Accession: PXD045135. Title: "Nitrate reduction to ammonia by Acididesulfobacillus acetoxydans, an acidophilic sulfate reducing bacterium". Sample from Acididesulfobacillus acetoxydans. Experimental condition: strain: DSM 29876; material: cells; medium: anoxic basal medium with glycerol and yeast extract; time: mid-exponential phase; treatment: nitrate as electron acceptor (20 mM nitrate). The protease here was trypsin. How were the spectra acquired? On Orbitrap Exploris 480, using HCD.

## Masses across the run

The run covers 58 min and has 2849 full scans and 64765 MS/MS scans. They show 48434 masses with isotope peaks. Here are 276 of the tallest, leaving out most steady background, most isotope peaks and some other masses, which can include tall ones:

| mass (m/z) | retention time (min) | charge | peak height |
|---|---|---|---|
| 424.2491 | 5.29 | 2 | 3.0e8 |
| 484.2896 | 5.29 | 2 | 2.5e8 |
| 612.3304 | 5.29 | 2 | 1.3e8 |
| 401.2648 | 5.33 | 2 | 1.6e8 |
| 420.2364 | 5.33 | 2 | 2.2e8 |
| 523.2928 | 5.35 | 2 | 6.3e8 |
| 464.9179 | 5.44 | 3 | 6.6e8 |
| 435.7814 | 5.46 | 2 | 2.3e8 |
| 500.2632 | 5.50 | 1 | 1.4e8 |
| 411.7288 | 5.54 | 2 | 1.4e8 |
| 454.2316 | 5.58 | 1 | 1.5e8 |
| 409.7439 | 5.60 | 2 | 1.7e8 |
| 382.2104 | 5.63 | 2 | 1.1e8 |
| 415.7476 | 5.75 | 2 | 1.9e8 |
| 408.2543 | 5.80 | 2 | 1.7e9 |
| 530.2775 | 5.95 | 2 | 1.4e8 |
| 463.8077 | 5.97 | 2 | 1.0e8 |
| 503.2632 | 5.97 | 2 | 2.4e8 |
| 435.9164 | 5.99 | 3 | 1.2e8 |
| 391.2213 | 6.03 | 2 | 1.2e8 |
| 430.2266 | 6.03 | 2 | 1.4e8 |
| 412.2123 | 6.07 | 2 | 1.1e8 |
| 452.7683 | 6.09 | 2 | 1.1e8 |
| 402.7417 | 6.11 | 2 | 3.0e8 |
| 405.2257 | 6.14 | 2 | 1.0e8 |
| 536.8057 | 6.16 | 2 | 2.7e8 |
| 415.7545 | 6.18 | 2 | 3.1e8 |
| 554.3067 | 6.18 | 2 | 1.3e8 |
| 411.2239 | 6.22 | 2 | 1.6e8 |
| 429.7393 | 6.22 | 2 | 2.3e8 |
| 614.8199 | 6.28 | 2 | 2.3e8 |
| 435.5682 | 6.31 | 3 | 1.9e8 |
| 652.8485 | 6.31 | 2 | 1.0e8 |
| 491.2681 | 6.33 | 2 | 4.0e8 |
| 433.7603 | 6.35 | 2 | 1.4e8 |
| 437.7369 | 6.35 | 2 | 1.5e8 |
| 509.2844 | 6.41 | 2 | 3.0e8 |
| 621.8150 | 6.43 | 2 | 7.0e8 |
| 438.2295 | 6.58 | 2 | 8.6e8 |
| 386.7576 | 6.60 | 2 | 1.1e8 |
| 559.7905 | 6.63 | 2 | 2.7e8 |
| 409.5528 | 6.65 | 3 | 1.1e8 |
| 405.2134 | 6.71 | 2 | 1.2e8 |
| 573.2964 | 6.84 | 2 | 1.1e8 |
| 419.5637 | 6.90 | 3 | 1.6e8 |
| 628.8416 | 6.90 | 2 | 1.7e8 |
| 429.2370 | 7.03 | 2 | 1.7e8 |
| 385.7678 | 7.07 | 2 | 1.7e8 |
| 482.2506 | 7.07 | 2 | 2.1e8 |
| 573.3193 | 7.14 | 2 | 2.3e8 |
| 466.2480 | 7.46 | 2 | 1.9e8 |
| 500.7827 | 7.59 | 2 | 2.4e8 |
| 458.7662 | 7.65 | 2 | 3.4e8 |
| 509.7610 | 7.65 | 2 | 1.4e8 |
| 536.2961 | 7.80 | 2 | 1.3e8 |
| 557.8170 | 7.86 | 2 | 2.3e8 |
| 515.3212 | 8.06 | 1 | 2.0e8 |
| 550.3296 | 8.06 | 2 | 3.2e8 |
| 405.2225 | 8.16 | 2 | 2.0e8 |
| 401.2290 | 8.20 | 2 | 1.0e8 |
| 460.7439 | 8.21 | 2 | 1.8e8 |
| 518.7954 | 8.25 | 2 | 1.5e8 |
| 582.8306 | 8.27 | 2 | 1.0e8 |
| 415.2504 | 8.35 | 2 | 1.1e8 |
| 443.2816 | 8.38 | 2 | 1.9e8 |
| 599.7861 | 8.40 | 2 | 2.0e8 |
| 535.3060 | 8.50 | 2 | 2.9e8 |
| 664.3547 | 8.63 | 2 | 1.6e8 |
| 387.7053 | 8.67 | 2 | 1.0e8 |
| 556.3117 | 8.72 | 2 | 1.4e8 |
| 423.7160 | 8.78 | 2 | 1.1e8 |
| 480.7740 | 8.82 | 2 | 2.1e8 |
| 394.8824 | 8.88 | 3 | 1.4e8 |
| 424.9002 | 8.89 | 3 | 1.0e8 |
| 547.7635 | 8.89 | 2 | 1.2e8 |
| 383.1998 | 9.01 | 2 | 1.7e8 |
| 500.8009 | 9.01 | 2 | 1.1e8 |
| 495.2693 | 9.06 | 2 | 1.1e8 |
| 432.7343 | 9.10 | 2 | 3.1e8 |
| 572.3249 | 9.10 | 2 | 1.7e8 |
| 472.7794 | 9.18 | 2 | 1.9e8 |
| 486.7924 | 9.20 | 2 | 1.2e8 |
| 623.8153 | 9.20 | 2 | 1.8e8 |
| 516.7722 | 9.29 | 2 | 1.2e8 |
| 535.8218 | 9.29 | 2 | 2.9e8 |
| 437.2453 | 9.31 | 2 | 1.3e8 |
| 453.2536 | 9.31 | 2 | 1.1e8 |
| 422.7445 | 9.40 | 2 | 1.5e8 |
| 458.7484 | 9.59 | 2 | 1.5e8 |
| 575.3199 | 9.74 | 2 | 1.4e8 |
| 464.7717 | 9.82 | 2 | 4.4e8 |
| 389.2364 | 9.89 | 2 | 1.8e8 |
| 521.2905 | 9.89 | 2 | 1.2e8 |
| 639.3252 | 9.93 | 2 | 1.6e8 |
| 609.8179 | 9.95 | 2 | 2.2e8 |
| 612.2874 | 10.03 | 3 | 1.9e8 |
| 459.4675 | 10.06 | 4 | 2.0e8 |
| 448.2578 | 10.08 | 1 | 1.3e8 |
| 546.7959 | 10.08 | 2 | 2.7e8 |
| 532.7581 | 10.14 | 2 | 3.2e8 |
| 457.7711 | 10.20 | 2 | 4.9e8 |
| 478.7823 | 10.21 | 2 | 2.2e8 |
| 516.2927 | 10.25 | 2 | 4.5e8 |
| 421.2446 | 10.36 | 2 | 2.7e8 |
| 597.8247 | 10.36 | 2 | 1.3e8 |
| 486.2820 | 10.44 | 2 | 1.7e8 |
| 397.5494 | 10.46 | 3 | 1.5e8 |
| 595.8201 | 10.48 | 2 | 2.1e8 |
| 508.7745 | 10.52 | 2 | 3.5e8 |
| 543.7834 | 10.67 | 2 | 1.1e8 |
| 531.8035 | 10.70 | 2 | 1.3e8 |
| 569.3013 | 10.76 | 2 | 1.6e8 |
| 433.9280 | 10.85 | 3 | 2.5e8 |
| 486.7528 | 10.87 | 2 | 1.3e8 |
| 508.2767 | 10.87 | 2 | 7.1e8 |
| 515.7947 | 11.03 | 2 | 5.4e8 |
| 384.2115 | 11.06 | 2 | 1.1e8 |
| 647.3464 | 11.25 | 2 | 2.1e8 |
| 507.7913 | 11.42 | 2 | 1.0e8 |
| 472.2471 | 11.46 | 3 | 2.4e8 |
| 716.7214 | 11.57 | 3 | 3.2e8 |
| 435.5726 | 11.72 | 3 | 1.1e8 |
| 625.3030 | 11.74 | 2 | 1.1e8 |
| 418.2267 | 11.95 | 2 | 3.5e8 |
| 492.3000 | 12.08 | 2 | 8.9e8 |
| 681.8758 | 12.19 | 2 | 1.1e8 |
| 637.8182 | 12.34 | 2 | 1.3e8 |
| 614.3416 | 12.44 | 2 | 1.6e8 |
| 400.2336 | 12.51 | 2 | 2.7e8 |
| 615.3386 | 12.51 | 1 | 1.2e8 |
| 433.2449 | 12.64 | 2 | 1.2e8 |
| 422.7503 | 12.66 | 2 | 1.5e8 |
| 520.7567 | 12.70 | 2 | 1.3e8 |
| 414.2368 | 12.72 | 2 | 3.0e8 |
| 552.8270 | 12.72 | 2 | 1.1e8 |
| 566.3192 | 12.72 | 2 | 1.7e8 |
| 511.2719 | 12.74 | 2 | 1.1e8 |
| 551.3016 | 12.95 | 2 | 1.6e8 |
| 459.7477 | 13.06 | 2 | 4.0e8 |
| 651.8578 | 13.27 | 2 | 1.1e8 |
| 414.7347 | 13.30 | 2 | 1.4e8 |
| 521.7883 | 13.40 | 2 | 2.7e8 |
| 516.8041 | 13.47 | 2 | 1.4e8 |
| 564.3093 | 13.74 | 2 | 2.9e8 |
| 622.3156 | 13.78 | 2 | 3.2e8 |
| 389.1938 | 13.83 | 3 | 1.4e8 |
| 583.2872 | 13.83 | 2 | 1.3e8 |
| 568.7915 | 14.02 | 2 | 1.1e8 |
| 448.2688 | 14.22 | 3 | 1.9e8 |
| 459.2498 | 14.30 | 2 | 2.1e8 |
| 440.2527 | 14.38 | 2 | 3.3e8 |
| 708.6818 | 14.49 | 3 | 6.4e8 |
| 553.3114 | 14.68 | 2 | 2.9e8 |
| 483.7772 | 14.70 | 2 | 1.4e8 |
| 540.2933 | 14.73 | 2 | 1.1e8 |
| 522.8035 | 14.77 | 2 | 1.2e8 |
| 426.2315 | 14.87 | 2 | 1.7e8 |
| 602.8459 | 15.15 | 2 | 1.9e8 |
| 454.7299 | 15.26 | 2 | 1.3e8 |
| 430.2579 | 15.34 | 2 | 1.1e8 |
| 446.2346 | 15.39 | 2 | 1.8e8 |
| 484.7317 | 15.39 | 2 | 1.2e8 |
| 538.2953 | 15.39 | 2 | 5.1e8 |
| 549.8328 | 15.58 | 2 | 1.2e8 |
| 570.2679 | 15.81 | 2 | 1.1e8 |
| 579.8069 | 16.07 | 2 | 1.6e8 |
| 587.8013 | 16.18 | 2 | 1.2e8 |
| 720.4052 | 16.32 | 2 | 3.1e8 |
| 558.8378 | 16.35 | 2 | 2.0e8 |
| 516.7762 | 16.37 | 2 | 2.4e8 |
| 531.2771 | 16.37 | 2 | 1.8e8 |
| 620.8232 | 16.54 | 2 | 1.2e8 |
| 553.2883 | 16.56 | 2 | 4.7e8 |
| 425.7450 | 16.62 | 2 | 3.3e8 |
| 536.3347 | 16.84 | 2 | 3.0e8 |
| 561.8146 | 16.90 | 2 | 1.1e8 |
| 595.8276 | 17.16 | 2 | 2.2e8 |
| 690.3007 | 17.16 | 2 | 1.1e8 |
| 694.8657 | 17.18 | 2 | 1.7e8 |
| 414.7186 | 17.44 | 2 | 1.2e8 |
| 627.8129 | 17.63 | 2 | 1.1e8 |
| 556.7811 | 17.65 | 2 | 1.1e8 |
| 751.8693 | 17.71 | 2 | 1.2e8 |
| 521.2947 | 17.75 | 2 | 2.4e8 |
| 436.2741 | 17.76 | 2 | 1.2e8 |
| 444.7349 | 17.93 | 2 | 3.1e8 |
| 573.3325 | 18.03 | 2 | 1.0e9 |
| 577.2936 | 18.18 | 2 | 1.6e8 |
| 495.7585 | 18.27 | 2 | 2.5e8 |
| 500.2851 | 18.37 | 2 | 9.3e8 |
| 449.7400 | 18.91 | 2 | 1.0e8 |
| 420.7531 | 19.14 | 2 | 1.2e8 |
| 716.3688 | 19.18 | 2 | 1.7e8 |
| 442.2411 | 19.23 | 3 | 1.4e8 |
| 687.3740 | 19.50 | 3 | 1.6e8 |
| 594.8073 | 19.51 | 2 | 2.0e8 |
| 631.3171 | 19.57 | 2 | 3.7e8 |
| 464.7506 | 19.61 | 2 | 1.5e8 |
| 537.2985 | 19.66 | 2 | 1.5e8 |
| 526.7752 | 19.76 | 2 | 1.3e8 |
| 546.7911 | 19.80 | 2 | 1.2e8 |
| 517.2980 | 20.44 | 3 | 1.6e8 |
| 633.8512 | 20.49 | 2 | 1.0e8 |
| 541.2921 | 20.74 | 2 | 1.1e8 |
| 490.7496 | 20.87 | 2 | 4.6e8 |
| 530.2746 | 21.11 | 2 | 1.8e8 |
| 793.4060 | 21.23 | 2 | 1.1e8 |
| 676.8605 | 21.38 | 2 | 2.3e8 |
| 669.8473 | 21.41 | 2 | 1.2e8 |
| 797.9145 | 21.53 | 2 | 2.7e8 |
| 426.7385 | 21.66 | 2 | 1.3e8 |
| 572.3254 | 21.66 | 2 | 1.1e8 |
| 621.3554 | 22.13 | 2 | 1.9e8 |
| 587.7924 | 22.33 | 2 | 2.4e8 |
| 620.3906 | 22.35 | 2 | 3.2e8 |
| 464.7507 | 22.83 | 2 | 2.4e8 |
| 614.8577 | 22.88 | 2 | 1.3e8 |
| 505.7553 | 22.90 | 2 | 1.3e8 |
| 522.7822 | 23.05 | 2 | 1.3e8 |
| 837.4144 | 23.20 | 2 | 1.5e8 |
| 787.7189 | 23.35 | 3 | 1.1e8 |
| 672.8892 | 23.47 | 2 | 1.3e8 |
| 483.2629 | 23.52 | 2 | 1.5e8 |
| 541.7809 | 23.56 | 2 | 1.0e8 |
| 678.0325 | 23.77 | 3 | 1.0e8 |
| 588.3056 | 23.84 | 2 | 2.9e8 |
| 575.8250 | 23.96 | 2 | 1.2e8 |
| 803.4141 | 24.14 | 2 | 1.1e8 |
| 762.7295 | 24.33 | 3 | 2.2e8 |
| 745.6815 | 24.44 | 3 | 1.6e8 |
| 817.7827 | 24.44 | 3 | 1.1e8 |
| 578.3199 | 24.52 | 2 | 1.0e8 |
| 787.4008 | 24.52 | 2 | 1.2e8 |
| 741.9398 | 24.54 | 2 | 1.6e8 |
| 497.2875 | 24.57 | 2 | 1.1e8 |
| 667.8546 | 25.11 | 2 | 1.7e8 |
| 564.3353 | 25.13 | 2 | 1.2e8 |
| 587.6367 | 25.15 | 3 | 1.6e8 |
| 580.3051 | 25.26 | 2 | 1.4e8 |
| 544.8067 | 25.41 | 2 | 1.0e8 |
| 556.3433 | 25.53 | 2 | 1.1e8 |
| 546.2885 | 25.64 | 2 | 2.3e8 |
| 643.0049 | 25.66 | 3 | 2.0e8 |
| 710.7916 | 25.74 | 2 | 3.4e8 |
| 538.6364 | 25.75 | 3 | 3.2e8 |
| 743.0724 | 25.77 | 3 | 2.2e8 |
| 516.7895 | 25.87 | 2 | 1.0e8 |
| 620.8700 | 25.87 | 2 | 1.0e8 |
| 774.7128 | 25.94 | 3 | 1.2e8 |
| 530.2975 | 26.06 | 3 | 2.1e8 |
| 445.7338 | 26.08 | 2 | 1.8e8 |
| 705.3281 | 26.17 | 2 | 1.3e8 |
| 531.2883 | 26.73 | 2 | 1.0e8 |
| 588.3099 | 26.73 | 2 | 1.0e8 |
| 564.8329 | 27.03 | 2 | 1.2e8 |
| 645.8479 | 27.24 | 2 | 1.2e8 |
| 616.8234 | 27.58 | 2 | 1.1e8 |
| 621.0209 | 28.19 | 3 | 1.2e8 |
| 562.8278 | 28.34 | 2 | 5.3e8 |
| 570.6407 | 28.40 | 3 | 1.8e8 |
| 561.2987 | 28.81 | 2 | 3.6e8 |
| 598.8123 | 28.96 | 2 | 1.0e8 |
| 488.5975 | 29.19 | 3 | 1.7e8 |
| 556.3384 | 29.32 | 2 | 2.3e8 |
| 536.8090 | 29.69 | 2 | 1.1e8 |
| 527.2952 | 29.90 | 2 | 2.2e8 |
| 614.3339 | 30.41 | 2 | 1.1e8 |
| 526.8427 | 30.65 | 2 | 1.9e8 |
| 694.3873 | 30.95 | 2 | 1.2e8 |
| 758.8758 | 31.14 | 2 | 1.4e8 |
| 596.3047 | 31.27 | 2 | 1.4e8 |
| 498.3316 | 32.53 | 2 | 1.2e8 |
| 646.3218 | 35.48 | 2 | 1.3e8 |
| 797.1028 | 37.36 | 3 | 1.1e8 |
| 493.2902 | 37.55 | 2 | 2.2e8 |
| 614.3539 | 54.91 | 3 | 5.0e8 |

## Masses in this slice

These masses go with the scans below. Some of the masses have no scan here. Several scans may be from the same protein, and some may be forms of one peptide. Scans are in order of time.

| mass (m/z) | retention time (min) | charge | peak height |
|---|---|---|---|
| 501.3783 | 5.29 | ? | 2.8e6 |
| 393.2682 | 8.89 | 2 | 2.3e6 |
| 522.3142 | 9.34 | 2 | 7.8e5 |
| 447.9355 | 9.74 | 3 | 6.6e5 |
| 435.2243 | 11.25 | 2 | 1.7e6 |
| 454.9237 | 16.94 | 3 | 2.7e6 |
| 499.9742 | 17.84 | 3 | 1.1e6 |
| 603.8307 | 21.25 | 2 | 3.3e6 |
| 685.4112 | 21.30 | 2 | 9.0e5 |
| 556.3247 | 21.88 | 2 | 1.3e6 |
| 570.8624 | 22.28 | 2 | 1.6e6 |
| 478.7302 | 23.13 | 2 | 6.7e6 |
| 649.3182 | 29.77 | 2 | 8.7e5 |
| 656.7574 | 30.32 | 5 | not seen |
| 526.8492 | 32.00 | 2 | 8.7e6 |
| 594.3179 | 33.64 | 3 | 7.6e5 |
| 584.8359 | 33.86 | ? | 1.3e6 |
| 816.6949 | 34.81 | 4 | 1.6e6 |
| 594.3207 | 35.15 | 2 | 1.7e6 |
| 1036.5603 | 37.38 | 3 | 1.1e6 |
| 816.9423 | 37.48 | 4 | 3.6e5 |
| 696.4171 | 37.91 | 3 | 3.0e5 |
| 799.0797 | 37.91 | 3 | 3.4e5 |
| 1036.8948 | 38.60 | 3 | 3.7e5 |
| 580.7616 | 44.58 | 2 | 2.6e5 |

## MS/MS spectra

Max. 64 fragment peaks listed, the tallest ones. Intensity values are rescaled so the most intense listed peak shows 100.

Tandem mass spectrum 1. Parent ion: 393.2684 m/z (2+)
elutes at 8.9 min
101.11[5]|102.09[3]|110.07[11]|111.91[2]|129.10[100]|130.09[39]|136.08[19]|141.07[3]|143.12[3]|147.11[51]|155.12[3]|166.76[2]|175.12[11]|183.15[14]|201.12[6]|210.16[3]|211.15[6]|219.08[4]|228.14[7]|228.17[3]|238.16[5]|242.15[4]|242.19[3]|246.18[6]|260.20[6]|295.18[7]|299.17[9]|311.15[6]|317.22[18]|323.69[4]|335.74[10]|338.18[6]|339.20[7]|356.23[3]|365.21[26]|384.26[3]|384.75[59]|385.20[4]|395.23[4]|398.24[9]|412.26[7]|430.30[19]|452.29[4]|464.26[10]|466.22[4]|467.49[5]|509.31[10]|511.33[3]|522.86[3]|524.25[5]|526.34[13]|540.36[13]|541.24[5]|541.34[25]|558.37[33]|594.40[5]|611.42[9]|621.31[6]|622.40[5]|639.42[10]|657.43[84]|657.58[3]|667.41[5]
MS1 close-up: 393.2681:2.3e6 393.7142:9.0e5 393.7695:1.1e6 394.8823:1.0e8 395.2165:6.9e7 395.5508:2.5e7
Candidates:
- KVQIGIK (confident, 99%)
From: Cell division protein FtsZ (ftsZ, A0A8S0WHS3)
Peak annotations: 147.11 -> y1, 260.20 -> y2, 317.22 -> y3, 430.30 -> y4, 558.37 -> y5, 657.43 -> y6, 228.17 -> b2, 356.23 -> b3, 526.34 -> b5, 639.42 -> b6, 129.10 -> y1-H2O, 130.09 -> y1-NH3, 541.34 -> y5-NH3, 210.16 -> b2-H2O, 211.15 -> b2-NH3, 339.20 -> b3-NH3, 452.29 -> b4-NH3, 509.31 -> b5-NH3, 622.40 -> b6-NH3, 101.11 -> a1, 384.26 -> prec-H2O 2+, 384.75 -> prec-NH3 2+, 228.14 -> int VQ, 242.15 -> int QI, 299.17 -> int QIG, 398.24 -> int VQIG, 412.26 -> int QIGI

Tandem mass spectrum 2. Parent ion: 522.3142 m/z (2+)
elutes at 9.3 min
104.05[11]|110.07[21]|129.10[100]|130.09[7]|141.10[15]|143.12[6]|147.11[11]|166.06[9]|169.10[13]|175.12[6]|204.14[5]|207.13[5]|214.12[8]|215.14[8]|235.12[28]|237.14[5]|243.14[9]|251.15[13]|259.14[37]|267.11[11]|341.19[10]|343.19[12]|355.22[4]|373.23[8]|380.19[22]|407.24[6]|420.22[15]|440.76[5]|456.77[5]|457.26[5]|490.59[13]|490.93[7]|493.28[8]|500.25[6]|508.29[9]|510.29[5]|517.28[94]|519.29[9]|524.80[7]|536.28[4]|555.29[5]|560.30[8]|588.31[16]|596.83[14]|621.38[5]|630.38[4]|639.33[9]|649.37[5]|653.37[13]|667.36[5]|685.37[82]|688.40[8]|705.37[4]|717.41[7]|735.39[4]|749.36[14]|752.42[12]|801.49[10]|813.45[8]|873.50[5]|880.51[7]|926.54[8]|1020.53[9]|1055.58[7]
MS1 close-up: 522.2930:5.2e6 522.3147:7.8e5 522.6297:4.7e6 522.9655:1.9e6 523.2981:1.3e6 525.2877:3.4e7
Candidates:
- IEIKNAVEK (probable, 90%)
From: Large ribosomal subunit protein uL23 (rplW, A0A8S0VVV5)
Peak annotations: 147.11 -> y1, 560.30 -> y5, 688.40 -> y6, 801.49 -> y7, 243.14 -> b2, 129.10 -> y1-H2O, 130.09 -> y1-NH3, 456.77 -> y8-H2O 2+, 457.26 -> y8-NH3 2+, 215.14 -> a2
Another precursor seems to contribute: MKLHELKPAPGSTR (3+), giving 175.12 -> y1, 373.23 -> b3, 420.22 -> y4, 510.29 -> b4, 517.28 -> y5, 588.31 -> y6, 639.33 -> b5, 685.37 -> y7, 752.42 -> b6, 880.51 -> b7, 926.54 -> y9, 1055.58 -> y10

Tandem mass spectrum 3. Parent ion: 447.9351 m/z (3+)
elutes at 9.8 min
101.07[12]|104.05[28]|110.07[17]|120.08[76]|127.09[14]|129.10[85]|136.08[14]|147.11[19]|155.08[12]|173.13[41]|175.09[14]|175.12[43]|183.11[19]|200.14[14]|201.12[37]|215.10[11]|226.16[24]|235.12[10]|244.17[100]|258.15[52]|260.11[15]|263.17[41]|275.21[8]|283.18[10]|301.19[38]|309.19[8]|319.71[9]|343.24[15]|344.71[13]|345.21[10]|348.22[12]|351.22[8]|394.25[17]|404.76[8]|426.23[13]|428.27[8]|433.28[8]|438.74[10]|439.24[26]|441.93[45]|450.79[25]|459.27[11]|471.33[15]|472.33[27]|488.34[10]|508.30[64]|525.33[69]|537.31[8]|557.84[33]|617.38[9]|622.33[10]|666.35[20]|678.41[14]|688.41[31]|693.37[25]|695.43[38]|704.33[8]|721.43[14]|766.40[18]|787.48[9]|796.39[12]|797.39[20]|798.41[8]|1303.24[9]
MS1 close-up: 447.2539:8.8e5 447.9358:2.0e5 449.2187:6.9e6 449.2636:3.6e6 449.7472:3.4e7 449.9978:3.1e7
Candidates:
- QVVDLVAEKKGR (confident, 99%)
From: Ribosomal silencing factor RsfS (rsfS, A0A8S0WKI3)
Peak annotations: 175.12 -> y1, 488.34 -> y4, 617.38 -> y5, 309.19 -> y5 2+, 688.41 -> y6, 344.71 -> y6 2+, 787.48 -> y7, 394.25 -> y7 2+, 450.79 -> y8 2+, 508.30 -> y9 2+, 557.84 -> y10 2+, 537.31 -> b5-H2O, 101.07 -> a1, 200.14 -> a2, 441.93 -> prec-H2O 3+
Another precursor seems to contribute: SLGLPPRR (2+), giving 201.12 -> b2, 258.15 -> b3, 428.27 -> y3, 525.33 -> y4, 695.43 -> y6

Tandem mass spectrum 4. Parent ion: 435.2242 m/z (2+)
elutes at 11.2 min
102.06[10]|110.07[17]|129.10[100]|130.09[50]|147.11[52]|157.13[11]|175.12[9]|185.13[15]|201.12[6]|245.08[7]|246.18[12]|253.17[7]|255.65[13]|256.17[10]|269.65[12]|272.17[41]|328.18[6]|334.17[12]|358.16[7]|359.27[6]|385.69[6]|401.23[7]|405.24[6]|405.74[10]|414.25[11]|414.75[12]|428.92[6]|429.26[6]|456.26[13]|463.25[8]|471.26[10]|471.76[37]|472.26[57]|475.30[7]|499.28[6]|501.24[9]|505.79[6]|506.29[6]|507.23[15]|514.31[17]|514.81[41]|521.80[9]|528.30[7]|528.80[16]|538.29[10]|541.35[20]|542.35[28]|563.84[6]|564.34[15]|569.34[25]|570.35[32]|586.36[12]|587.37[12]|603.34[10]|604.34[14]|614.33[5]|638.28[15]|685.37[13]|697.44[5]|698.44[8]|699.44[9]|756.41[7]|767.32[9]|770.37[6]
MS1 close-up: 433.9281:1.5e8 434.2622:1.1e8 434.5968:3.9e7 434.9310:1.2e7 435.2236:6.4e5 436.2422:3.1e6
Candidates:
- VDHLEEK (unlikely, 30%)
From: Ribosomal silencing factor RsfS (rsfS, A0A8S0WKI3), if the peptide is right
Peak annotations: 147.11 -> y1, 328.18 -> y5 2+, 770.37 -> y6, 385.69 -> y6 2+, 129.10 -> y1-H2O, 130.09 -> y1-NH3, 102.06 -> imm. E, 110.07 -> imm. H

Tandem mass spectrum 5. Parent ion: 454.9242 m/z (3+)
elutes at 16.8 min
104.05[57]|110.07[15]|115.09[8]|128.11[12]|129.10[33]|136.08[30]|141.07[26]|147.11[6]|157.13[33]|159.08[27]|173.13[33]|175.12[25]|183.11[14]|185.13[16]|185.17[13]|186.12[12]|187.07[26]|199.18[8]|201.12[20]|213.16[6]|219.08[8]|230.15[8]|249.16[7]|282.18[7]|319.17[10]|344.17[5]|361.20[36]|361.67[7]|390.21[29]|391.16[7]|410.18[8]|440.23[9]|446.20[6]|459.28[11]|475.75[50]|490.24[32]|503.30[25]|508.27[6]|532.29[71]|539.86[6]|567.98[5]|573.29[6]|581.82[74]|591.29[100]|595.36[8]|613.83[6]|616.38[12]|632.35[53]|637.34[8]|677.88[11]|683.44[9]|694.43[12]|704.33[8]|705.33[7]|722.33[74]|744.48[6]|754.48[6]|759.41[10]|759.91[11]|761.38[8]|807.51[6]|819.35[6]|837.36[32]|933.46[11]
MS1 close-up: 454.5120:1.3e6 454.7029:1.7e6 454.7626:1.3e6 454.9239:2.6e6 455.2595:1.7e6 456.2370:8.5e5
Candidates:
- VTVIATGFDQRR (confident, 99%)
From: Cell division protein FtsZ (ftsZ, A0A8S0WHS3)
Peak annotations: 175.12 -> y1, 459.28 -> y3, 230.15 -> y3 2+, 440.23 -> y7 2+, 475.75 -> y8 2+, 532.29 -> y9 2+, 581.82 -> y10 2+, 632.35 -> y11 2+, 201.12 -> b2, 761.38 -> y6-NH3, 933.46 -> y8-NH3, 183.11 -> b2-H2O, 282.18 -> b3-H2O, 173.13 -> a2, 391.16 -> int FDQ
Another precursor seems to contribute: LALYKEHTDKLLASGR (4+), giving 185.13 -> b2, 319.17 -> y3, 390.21 -> y4, 503.30 -> y5, 616.38 -> y6, 744.48 -> y7

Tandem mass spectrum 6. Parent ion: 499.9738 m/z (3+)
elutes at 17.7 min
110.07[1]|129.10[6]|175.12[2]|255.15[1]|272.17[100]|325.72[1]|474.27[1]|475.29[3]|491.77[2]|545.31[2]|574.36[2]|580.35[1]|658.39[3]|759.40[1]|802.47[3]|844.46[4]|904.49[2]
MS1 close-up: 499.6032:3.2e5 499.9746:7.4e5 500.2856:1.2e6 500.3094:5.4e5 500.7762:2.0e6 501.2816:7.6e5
Candidates:
- QLKQVVDLVAEKK (probable, 90%)
From: Ribosomal silencing factor RsfS (rsfS, A0A8S0WKI3)
Peak annotations: 475.29 -> y4, 574.36 -> y5, 802.47 -> y7, 129.10 -> y1-H2O, 580.35 -> b5-NH3

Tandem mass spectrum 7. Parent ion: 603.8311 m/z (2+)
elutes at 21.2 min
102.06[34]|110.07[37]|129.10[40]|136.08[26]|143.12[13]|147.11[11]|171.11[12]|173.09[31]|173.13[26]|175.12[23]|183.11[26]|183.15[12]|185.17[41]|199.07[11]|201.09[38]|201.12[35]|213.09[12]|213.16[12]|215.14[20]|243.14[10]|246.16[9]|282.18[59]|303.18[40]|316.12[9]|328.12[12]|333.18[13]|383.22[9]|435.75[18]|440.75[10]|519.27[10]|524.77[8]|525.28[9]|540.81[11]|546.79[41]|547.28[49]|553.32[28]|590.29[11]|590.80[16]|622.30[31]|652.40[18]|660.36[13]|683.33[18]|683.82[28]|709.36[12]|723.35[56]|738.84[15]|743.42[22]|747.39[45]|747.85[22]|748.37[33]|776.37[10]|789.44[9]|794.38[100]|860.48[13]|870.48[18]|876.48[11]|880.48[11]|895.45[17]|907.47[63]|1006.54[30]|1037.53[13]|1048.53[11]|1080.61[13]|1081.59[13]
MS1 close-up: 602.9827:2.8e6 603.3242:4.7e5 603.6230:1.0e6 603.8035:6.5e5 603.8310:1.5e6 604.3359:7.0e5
Against scan 5, the neutral mass is about 156.10 Da lighter. The peaks in common include that scan's b2 and y1. Shifted by that mass: that scan's y3 to 303.18 (y2 here).
Candidates:
- VTVIATGFDQR (confident, 99%)
From: Cell division protein FtsZ (ftsZ, A0A8S0WHS3)
Peak annotations: 175.12 -> y1, 303.18 -> y2, 622.30 -> y5, 723.35 -> y6, 794.38 -> y7, 907.47 -> y8, 1006.54 -> y9, 201.12 -> b2, 776.37 -> y7-H2O, 183.11 -> b2-H2O, 282.18 -> b3-H2O, 173.13 -> a2
Another precursor seems to contribute: AEIEGEMGDSHVGLHAR (3+), giving 201.09 -> b2, 246.16 -> y2, 383.22 -> y3, 553.32 -> y5, 652.40 -> y6, 1048.53 -> y10

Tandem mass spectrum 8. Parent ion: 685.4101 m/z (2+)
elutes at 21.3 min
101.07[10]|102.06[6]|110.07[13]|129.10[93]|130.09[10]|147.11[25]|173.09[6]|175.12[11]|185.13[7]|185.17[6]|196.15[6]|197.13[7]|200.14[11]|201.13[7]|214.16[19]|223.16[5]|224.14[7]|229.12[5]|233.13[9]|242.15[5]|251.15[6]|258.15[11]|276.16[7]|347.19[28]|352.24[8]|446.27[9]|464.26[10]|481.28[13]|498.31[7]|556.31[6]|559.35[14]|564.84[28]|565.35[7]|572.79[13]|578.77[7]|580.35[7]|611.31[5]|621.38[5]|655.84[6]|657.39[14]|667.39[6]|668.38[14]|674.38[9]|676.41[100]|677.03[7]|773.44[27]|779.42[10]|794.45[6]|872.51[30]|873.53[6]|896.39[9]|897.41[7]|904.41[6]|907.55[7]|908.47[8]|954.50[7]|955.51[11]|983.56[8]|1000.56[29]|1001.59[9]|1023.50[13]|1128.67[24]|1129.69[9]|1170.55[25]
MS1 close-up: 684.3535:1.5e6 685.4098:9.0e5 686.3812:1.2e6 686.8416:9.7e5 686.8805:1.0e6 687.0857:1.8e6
Compared with scan 6, this peptide measures about 128.09 Da lighter. Shifted by that mass: scan 6's y4 to 347.19 (y3 here), y5 to 446.27 (y4 here), y7 to 674.38 (y6 here).
Candidates:
- QLKQVVDLVAEK (confident, 99%)
From: Ribosomal silencing factor RsfS (rsfS, A0A8S0WKI3)
Peak annotations: 147.11 -> y1, 276.16 -> y2, 347.19 -> y3, 446.27 -> y4, 559.35 -> y5, 674.38 -> y6, 773.44 -> y7, 872.51 -> y8, 1000.56 -> y9, 1128.67 -> y10, 564.84 -> y10 2+, 621.38 -> y11 2+, 242.15 -> b2, 498.31 -> b4, 129.10 -> y1-H2O, 130.09 -> y1-NH3, 258.15 -> y2-H2O, 983.56 -> y9-NH3, 556.31 -> y10-NH3 2+, 224.14 -> b2-H2O, 352.24 -> b3-H2O, 481.28 -> b4-NH3, 580.35 -> b5-NH3, 794.45 -> b7-NH3, 907.55 -> b8-NH3, 101.07 -> a1, 214.16 -> a2, 676.41 -> prec-H2O 2+, 201.13 -> int DL-CO, 229.12 -> int DL, 102.06 -> imm. E

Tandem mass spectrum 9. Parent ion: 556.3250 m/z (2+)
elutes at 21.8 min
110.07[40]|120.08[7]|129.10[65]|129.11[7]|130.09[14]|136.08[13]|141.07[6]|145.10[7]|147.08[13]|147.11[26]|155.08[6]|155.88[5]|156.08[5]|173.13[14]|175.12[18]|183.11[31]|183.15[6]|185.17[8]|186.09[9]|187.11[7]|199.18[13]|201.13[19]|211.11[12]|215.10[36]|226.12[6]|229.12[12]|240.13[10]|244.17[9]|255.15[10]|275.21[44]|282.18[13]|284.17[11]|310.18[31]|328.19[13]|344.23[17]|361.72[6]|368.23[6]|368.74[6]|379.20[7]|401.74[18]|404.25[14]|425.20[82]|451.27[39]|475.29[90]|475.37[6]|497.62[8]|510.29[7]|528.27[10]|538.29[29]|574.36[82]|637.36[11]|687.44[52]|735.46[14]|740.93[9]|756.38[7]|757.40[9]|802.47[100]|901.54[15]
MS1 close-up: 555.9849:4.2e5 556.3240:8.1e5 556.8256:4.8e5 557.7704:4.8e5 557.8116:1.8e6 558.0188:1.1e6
Compared with scan 6, this peptide measures about 386.26 Da lighter. Recurring here: scan 6's y4, y5 and y7.
Candidates:
- [Gln->pyro-Glu]-QVVDLVAEKK (confident, 99%)
From: Ribosomal silencing factor RsfS (rsfS, A0A8S0WKI3)
Peak annotations: 147.11 -> y1, 275.21 -> y2, 404.25 -> y3, 475.29 -> y4, 574.36 -> y5, 687.44 -> y6, 344.23 -> y6 2+, 802.47 -> y7, 401.74 -> y7 2+, 901.54 -> y8, 451.27 -> y8 2+, 211.11 -> b2, 310.18 -> b3, 425.20 -> b4, 538.29 -> b5, 637.36 -> b6, 129.10 -> y1-H2O, 130.09 -> y1-NH3, 183.11 -> a2, 282.18 -> a3, 510.29 -> a5, 187.11 -> int VD-CO, 201.13 -> int DL-CO, 215.10 -> int VD, 229.12 -> int DL, 328.19 -> int VDL

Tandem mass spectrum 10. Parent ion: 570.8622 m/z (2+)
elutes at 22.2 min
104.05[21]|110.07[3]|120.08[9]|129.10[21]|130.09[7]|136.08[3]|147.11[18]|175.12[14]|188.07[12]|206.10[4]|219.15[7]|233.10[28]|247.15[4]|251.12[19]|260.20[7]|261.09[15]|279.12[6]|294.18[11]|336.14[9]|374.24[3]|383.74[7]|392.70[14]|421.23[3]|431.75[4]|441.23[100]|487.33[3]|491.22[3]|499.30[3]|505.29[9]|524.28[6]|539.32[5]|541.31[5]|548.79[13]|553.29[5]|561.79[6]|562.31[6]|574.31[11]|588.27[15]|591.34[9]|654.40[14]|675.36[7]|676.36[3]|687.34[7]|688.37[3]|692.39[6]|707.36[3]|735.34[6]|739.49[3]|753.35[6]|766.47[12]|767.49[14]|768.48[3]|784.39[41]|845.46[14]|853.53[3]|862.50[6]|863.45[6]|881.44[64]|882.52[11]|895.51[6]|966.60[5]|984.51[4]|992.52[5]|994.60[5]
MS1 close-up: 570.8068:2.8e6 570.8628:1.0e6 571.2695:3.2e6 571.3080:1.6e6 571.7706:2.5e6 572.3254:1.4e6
Candidates:
- GREVVLLNLK (probable, 90%)
From: Ribosomal silencing factor RsfS (rsfS, A0A8S0WKI3)
Peak annotations: 147.11 -> y1, 260.20 -> y2, 374.24 -> y3, 487.33 -> y4, 541.31 -> b5, 654.40 -> b6, 767.49 -> b7, 994.60 -> b9, 129.10 -> y1-H2O, 130.09 -> y1-NH3, 739.49 -> a7
Another precursor seems to contribute: MFGLTPYRR (2+), giving 175.12 -> y1, 279.12 -> b2, 336.14 -> b3, 591.34 -> y4, 692.39 -> y5, 862.50 -> y7

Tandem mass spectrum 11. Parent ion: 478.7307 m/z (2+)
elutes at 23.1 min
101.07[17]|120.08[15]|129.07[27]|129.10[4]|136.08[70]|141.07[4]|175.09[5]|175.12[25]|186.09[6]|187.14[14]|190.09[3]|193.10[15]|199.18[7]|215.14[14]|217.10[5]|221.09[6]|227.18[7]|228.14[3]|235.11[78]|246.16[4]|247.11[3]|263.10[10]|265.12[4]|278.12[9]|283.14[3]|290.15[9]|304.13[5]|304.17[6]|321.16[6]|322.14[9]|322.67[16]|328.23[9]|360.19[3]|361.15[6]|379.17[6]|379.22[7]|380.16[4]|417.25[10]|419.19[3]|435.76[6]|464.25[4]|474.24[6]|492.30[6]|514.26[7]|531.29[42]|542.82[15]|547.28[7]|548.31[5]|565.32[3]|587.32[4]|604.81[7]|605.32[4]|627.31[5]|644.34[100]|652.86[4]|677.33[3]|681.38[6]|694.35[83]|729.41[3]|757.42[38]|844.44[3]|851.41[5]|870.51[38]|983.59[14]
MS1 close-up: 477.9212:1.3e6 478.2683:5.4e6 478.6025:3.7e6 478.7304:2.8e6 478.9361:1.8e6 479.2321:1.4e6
Candidates:
- DFYNLER (probable, 95%)
From: Ribosomal silencing factor RsfS (rsfS, A0A8S0WKI3)
Peak annotations: 175.12 -> y1, 531.29 -> y4, 694.35 -> y5, 263.10 -> b2, 514.26 -> y4-NH3, 677.33 -> y5-NH3, 235.11 -> a2, 120.08 -> imm. F, 136.08 -> imm. Y
Another precursor seems to contribute: AGGYTLLLPKEDR (3+), giving 129.07 -> b2, 186.09 -> b3, 290.15 -> y2, 419.19 -> y3, 547.28 -> y4, 644.34 -> y5, 757.42 -> y6, 870.51 -> y7, 983.59 -> y8

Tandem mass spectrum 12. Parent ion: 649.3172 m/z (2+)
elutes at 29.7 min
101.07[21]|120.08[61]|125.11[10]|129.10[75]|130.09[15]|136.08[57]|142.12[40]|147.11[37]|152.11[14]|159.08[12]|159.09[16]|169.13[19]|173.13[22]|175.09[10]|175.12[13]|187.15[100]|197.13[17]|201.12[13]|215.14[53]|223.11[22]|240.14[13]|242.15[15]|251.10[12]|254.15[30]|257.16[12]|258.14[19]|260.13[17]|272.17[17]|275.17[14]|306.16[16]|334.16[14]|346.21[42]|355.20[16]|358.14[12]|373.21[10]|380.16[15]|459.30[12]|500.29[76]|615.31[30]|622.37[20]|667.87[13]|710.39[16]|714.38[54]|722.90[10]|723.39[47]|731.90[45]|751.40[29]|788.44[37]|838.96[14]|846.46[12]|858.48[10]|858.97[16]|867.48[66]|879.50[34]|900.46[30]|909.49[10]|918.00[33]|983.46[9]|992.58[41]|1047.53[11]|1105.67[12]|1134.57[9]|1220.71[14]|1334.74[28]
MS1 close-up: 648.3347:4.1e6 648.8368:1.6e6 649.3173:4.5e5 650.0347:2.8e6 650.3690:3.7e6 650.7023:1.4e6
Candidates:
- YSFWVDPAANK (confident, 99%)
From: Large ribosomal subunit protein uL23 (rplW, A0A8S0VVV5)
Peak annotations: 147.11 -> y1, 500.29 -> y5, 615.31 -> y6, 714.38 -> y7, 900.46 -> y8, 1047.53 -> y9, 1134.57 -> y10, 251.10 -> b2, 129.10 -> y1-H2O, 130.09 -> y1-NH3, 380.16 -> b3-H2O, 223.11 -> a2, 240.14 -> int PAA, 120.08 -> imm. F, 136.08 -> imm. Y, 159.09 -> imm. W
Another precursor seems to contribute: LTGTIQNDILKEYIAQK (3+), giving 215.14 -> b2, 275.17 -> y2, 346.21 -> y3, 373.21 -> b4, 459.30 -> y4, 751.40 -> y6, 879.50 -> y7, 992.58 -> y8, 1105.67 -> y9, 1334.74 -> y11

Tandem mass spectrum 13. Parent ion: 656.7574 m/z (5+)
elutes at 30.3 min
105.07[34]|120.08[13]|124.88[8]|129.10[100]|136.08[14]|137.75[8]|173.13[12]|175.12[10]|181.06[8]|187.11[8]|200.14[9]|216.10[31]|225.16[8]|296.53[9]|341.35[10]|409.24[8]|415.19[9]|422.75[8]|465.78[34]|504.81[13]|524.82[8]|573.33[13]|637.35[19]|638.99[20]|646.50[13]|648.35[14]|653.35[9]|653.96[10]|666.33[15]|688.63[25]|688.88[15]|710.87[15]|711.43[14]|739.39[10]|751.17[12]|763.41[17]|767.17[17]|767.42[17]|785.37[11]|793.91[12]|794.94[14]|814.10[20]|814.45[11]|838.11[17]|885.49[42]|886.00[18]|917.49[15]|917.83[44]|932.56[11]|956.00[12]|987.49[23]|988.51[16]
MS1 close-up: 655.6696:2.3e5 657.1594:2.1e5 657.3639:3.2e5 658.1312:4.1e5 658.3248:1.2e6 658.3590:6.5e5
Candidates:
- SQSVKPPELVIKPVQNDM[Oxidation]EVDIPEFLRR (probable, 90%)
From: Cell division protein FtsZ (ftsZ, A0A8S0WHS3)
Peak annotations: 175.12 -> y1, 409.24 -> y6 2+, 465.78 -> y7 2+, 637.35 -> y10 2+, 710.87 -> y11 2+, 987.49 -> y16 2+, 917.49 -> y23 3+, 216.10 -> b2, 653.35 -> prec-NH3 5+, 120.08 -> imm. F, 917.83 -> y23 3+ isotope

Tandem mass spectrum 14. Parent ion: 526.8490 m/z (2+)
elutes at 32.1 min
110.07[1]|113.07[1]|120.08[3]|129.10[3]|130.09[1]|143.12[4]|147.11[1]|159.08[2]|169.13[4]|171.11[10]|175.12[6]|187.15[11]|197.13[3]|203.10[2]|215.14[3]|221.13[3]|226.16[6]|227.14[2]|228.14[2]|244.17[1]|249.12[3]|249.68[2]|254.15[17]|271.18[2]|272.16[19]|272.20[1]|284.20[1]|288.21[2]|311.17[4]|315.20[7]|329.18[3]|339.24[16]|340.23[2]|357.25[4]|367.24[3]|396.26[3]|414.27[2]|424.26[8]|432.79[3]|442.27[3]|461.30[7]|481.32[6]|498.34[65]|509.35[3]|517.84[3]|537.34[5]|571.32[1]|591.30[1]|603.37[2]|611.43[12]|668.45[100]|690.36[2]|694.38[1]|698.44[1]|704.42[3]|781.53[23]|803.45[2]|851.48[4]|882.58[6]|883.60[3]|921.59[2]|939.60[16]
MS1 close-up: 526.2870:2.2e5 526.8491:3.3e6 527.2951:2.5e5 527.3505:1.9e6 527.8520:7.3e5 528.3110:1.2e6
Candidates:
- LGTIGIPILR (confident, 99%)
From: Ribosomal silencing factor RsfS (rsfS, A0A8S0WKI3)
Peak annotations: 175.12 -> y1, 288.21 -> y2, 498.34 -> y4, 611.43 -> y5, 668.45 -> y6, 781.53 -> y7, 882.58 -> y8, 939.60 -> y9, 171.11 -> b2, 272.16 -> b3, 442.27 -> b5, 271.18 -> y2-NH3, 481.32 -> y4-NH3, 432.79 -> y8-H2O 2+, 921.59 -> y9-H2O, 461.30 -> y9-H2O 2+, 254.15 -> b3-H2O, 367.24 -> b4-H2O, 424.26 -> b5-H2O, 537.34 -> b6-H2O, 143.12 -> a2, 244.17 -> a3, 414.27 -> a5, 517.84 -> prec-H2O 2+, 159.08 -> int GT, 187.15 -> int TI-CO, 197.13 -> int TI-H2O, 215.14 -> int TI, 284.20 -> int IGI, 329.18 -> int GTIG

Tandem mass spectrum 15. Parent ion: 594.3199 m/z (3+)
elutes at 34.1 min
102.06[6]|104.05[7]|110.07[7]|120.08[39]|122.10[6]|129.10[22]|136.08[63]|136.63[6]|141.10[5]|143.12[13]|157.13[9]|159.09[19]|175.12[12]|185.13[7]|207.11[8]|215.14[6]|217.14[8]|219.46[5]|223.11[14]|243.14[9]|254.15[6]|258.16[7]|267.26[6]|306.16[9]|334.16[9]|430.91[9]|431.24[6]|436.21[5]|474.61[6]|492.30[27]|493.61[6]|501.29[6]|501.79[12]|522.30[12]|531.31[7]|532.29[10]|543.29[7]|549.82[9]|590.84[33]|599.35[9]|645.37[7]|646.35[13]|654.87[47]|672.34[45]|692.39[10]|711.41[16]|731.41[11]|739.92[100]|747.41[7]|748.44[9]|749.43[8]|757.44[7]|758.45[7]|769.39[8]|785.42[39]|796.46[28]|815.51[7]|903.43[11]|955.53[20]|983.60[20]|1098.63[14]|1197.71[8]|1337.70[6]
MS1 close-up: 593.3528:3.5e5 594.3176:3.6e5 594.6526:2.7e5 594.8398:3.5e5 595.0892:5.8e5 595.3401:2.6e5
Relative to scan 12, the neutral mass is about 483.32 Da heavier. Shifted by that mass: that scan's y5 to 983.60 (y9 here), y6 to 1098.63 (y10 here), y7 to 1197.71 (y11 here).
Candidates:
- YSFWVDPAANKIEIK (probable, 90%)
From: Large ribosomal subunit protein uL23 (rplW, A0A8S0VVV5)
Peak annotations: 815.51 -> y7, 983.60 -> y9, 492.30 -> y9 2+, 1098.63 -> y10, 549.82 -> y10 2+, 1197.71 -> y11, 599.35 -> y11 2+, 692.39 -> y12 2+, 129.10 -> y1-H2O, 590.84 -> y11-NH3 2+, 223.11 -> a2, 102.06 -> imm. E, 120.08 -> imm. F, 136.08 -> imm. Y, 159.09 -> imm. W
Another precursor seems to contribute: VRDTAELLGIQHLLERPPYR (4+), giving 175.12 -> y1, 532.29 -> y4, 543.29 -> b5, 672.34 -> b6, 785.42 -> b7, 955.53 -> b9

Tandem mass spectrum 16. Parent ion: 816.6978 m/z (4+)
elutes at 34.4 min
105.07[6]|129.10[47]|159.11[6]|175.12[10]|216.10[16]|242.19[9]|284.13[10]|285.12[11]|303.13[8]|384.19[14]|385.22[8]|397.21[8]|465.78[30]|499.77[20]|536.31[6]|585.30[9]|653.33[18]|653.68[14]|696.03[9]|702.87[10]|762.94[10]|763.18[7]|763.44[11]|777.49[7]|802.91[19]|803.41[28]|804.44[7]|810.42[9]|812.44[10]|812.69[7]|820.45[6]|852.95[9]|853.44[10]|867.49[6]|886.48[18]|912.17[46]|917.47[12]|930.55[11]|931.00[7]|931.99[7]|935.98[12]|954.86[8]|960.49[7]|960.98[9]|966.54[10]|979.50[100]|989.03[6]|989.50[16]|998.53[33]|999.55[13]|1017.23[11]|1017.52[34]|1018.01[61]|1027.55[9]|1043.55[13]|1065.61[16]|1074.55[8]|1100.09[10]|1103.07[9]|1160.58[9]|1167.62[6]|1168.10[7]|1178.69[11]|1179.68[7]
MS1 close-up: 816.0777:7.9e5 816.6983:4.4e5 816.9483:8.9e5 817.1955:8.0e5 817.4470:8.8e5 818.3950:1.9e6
Against scan 13, this peptide measures about 15.99 Da lighter. Shared peaks include that scan's b2, y1 and y7 2+. Shifted by that mass, divided by the ion's charge: scan 13's y11 2+ to 702.87, y16 2+ to 979.50, y23 3+ to 912.17.
Candidates:
- SQSVKPPELVIKPVQNDMEVDIPEFLRR (probable, 90%)
From: Cell division protein FtsZ (ftsZ, A0A8S0WHS3)
Peak annotations: 175.12 -> y1, 930.55 -> y7, 465.78 -> y7 2+, 702.87 -> y11 2+, 979.50 -> y16 2+, 653.33 -> y16 3+, 1043.55 -> y17 2+, 696.03 -> y17 3+, 1100.09 -> y18 2+, 804.44 -> y20 3+, 912.17 -> y23 3+, 954.86 -> y24 3+, 216.10 -> b2, 303.13 -> b3, 853.44 -> b8, 966.54 -> b9, 1065.61 -> b10, 1178.69 -> b11, 1167.62 -> b21 2+, 1027.55 -> y8-H2O, 285.12 -> b3-H2O, 384.19 -> b4-H2O, 812.44 -> prec-NH3 4+, 242.19 -> int IK, 536.31 -> int PPELV, 812.69 -> prec-NH3 4+ isotope

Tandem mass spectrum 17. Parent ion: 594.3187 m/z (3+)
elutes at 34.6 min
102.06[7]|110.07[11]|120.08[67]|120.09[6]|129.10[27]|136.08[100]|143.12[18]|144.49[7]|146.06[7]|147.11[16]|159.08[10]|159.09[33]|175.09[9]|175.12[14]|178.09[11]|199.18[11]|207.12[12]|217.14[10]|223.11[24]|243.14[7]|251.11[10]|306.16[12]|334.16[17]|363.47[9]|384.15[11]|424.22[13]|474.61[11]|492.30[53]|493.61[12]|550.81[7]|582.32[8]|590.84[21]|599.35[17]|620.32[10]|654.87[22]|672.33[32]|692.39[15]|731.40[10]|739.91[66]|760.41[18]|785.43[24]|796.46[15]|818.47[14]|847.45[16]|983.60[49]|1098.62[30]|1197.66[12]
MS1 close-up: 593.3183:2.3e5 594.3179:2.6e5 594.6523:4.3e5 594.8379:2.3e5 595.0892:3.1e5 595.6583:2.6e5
Same precursor as scan 15. Shared peaks include scan 15's y9, y9 2+, y10, y11 2+ and y12 2+.
Candidates:
- YSFWVDPAANKIEIK (probable, 90%)
From: Large ribosomal subunit protein uL23 (rplW, A0A8S0VVV5)
Peak annotations: 147.11 -> y1, 983.60 -> y9, 492.30 -> y9 2+, 1098.62 -> y10, 1197.66 -> y11, 599.35 -> y11 2+, 692.39 -> y12 2+, 251.11 -> b2, 129.10 -> y1-H2O, 590.84 -> y11-NH3 2+, 223.11 -> a2, 306.16 -> int FW-CO, 334.16 -> int FW, 102.06 -> imm. E, 120.08 -> imm. F, 136.08 -> imm. Y, 159.09 -> imm. W

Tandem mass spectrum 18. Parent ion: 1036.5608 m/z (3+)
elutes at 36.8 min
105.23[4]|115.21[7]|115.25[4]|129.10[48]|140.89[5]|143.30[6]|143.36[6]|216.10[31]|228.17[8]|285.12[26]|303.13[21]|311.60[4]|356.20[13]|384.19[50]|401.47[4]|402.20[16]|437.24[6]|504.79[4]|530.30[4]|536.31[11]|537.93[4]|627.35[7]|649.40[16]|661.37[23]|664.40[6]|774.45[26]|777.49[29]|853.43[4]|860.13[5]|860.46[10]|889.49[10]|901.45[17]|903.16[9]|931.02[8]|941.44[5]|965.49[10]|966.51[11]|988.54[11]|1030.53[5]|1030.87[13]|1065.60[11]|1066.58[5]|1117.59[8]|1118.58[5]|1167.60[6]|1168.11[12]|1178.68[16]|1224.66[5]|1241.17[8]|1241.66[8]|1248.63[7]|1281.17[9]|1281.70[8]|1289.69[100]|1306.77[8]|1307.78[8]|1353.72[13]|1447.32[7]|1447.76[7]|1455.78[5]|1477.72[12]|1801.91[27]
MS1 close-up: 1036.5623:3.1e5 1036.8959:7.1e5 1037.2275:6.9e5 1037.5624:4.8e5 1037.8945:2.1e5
Compared with scan 16, the neutral mass is about 156.10 Da lighter. The peaks in common include that scan's b2, b3, b8, b9, b10, b11 and b21 2+. Shifted by that mass, divided by the ion's charge: that scan's y7 to 774.45 (y6 here), y16 2+ to 901.45 (y15 2+ here), y17 2+ to 965.49 (y16 2+ here).
Candidates:
- SQSVKPPELVIKPVQNDMEVDIPEFLR (confident, 99%)
From: Cell division protein FtsZ (ftsZ, A0A8S0WHS3)
Peak annotations: 661.37 -> y5, 774.45 -> y6, 889.49 -> y7, 988.54 -> y8, 1117.59 -> y9, 1248.63 -> y10, 1477.72 -> y12, 1801.91 -> y15, 901.45 -> y15 2+, 965.49 -> y16 2+, 1241.17 -> y21 2+, 1289.69 -> y22 2+, 1353.72 -> y23 2+, 216.10 -> b2, 303.13 -> b3, 402.20 -> b4, 530.30 -> b5, 627.35 -> b6, 853.43 -> b8, 966.51 -> b9, 1065.60 -> b10, 1178.68 -> b11, 1306.77 -> b12, 1167.60 -> b21 2+, 1281.17 -> y22-NH3 2+, 285.12 -> b3-H2O, 384.19 -> b4-H2O, 1030.87 -> prec-NH3 3+, 228.17 -> int VK, 437.24 -> int PPEL, 536.31 -> int PPELV, 649.40 -> int PPELVI, 1168.11 -> b21 2+ isotope, 1307.78 -> b12 isotope

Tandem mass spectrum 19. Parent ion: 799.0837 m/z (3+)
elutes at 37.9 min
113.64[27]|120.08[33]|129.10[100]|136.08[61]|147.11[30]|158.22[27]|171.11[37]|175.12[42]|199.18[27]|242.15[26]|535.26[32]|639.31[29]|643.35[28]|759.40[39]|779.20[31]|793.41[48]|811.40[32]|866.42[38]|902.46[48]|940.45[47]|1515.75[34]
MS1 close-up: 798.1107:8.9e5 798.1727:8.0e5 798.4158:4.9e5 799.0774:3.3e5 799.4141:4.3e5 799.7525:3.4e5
Candidates: unknown

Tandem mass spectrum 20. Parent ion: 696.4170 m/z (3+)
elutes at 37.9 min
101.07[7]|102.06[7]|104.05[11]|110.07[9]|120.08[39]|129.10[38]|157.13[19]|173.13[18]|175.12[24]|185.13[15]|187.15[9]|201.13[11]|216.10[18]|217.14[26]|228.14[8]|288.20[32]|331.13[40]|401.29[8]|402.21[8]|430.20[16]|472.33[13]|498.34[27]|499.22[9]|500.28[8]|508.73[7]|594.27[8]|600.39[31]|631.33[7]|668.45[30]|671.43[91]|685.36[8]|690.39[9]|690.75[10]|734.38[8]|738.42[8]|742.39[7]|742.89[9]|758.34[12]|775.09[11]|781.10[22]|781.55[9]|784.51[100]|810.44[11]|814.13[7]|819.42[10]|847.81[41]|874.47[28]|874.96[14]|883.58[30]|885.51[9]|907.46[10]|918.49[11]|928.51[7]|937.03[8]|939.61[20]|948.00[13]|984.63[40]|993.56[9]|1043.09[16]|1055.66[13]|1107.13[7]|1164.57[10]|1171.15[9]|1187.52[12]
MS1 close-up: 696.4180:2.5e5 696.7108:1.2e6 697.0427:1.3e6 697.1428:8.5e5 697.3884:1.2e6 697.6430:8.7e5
Relative to scan 14, the neutral mass is about 1034.55 Da heavier. Recurring here: scan 14's y1, y2, y4, y6, y7 and y9.
Candidates:
- AIVDHLEEKLGTIGIPILR (probable, 90%)
From: Ribosomal silencing factor RsfS (rsfS, A0A8S0WKI3)
Peak annotations: 175.12 -> y1, 288.20 -> y2, 401.29 -> y3, 498.34 -> y4, 668.45 -> y6, 781.55 -> y7, 939.61 -> y9, 185.13 -> b2, 907.46 -> b8, 157.13 -> a2, 690.75 -> prec-NH3 3+, 102.06 -> imm. E, 110.07 -> imm. H
Another precursor seems to contribute: TNDVAGDGTTTATVLAQAIIR (3+), giving 216.10 -> b2, 331.13 -> b3, 430.20 -> b4, 472.33 -> y4, 600.39 -> y5, 671.43 -> y6, 784.51 -> y7, 883.58 -> y8, 984.63 -> y9, 1055.66 -> y10

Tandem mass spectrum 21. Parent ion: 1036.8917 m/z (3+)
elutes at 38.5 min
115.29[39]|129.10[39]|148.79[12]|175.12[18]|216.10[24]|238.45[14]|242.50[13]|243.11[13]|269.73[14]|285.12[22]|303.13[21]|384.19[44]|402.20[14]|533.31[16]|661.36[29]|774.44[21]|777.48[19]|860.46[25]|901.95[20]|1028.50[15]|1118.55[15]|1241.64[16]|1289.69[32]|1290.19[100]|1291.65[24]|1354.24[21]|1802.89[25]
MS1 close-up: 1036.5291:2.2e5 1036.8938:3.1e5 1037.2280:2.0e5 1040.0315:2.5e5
Relative to scan 18, the neutral mass is about 0.99 Da heavier. Shared peaks include scan 18's b2, b3, b4, y5 and y6. Moved by the same mass, divided by the ion's charge: scan 18's y15 to 1802.89, y15 2+ to 901.95, y21 2+ to 1241.64, y22 2+ to 1290.19, y23 2+ to 1354.24.
Candidates:
- SQSVKPPELVIKPVQN[Deamidated]DMEVDIPEFLR (possible, 60%)
- SQSVKPPELVIKPVQ[Deamidated]NDMEVDIPEFLR (unlikely, 25%)
Same sequence; the site is what is uncertain.
From: Cell division protein FtsZ (ftsZ, A0A8S0WHS3)
Peak annotations (top candidate): 175.12 -> y1, 661.36 -> y5, 774.44 -> y6, 1802.89 -> y15, 901.95 -> y15 2+, 1241.64 -> y21 2+, 1290.19 -> y22 2+, 1354.24 -> y23 2+, 216.10 -> b2, 303.13 -> b3, 402.20 -> b4, 533.31 -> b10 2+, 285.12 -> b3-H2O, 384.19 -> b4-H2O

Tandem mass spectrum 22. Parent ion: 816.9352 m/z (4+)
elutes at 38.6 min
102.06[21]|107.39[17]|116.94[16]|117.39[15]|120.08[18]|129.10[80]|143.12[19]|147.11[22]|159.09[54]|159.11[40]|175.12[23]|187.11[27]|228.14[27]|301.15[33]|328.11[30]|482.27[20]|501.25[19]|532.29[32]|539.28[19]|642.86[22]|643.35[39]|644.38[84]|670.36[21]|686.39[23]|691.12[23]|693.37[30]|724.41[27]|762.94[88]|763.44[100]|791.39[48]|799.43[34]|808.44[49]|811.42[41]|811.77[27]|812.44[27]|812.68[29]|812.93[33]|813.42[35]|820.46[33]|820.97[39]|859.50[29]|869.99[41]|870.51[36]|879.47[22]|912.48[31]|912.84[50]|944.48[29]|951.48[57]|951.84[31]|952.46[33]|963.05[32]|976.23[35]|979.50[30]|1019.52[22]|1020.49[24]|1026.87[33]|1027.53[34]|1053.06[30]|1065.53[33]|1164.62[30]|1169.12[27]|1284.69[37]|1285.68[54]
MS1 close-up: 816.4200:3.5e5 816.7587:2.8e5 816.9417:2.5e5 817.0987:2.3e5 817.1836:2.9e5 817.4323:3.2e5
Candidates:
- SVNLSAENKYSFWVDPAANKIEIKNAVEK (probable, 90%)
From: Large ribosomal subunit protein uL23 (rplW, A0A8S0VVV5)
Peak annotations: 147.11 -> y1, 762.94 -> y14 2+, 820.46 -> y15 2+, 869.99 -> y16 2+, 1026.87 -> y27 3+, 187.11 -> b2, 301.15 -> b3, 129.10 -> y1-H2O, 159.11 -> a2, 812.68 -> prec-NH3 4+, 482.27 -> int PAANK, 102.06 -> imm. E, 120.08 -> imm. F, 159.09 -> imm. W, 812.93 -> prec-NH3 4+ isotope, 820.97 -> y15 2+ isotope

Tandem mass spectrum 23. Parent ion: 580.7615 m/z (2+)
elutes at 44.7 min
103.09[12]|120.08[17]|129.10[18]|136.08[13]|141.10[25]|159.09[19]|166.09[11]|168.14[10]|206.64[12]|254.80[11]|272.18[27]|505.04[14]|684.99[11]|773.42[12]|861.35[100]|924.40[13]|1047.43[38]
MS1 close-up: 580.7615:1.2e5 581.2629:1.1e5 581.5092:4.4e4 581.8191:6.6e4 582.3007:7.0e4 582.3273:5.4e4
Candidates: unknown

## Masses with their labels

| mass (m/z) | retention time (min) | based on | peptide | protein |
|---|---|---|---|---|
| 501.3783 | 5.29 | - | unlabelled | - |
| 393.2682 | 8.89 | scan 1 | KVQIGIK | ftsZ |
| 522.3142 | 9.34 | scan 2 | IEIKNAVEK | rplW |
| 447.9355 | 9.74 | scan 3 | QVVDLVAEKKGR | rsfS |
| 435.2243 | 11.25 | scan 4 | VDHLEEK (only a guess) | rsfS, if the peptide is right |
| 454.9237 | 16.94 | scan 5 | VTVIATGFDQRR | ftsZ |
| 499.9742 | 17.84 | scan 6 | QLKQVVDLVAEKK | rsfS |
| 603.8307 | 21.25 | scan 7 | VTVIATGFDQR | ftsZ |
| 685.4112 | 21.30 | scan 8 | QLKQVVDLVAEK | rsfS |
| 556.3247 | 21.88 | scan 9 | [Gln->pyro-Glu]-QVVDLVAEKK | rsfS |
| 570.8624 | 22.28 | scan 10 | GREVVLLNLK | rsfS |
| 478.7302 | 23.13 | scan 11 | DFYNLER | rsfS |
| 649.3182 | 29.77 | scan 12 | YSFWVDPAANK | rplW |
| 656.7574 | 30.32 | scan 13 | SQSVKPPELVIKPVQNDM[Oxidation]EVDIPEFLRR | ftsZ |
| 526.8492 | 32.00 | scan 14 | LGTIGIPILR | rsfS |
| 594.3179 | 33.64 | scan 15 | YSFWVDPAANKIEIK | rplW |
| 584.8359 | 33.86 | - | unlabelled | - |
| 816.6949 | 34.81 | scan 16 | SQSVKPPELVIKPVQNDMEVDIPEFLRR | ftsZ |
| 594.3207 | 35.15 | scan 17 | YSFWVDPAANKIEIK | rplW |
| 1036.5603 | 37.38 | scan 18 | SQSVKPPELVIKPVQNDMEVDIPEFLR | ftsZ |
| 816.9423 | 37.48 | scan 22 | SVNLSAENKYSFWVDPAANKIEIKNAVEK | rplW |
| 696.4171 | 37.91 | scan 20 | AIVDHLEEKLGTIGIPILR | rsfS |
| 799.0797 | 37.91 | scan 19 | unlabelled | - |
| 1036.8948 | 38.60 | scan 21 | SQSVKPPELVIKPVQN[Deamidated]DMEVDIPEFLR (site uncertain) | ftsZ |
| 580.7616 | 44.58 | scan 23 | unlabelled | - |

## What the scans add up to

- Scans 1, 5, 7, 13, 16, 18 and 21: 5 peptides of Cell division protein FtsZ (ftsZ, A0A8S0WHS3). These scans cover residues 58-64 and 308-347 of its 349 residues.
- Scans 2, 12, 15, 17 and 22: 4 peptides of Large ribosomal subunit protein uL23 (rplW, A0A8S0VVV5). These scans cover residues 17-45 of its 95 residues.
- Scans 3, 6, 8, 9, 10, 11, 14 and 20: 8 peptides of Ribosomal silencing factor RsfS (rsfS, A0A8S0WKI3). These scans cover residues 9-31, 53-71 and 99-105 of its 115 residues. Scan 4 may belong here too.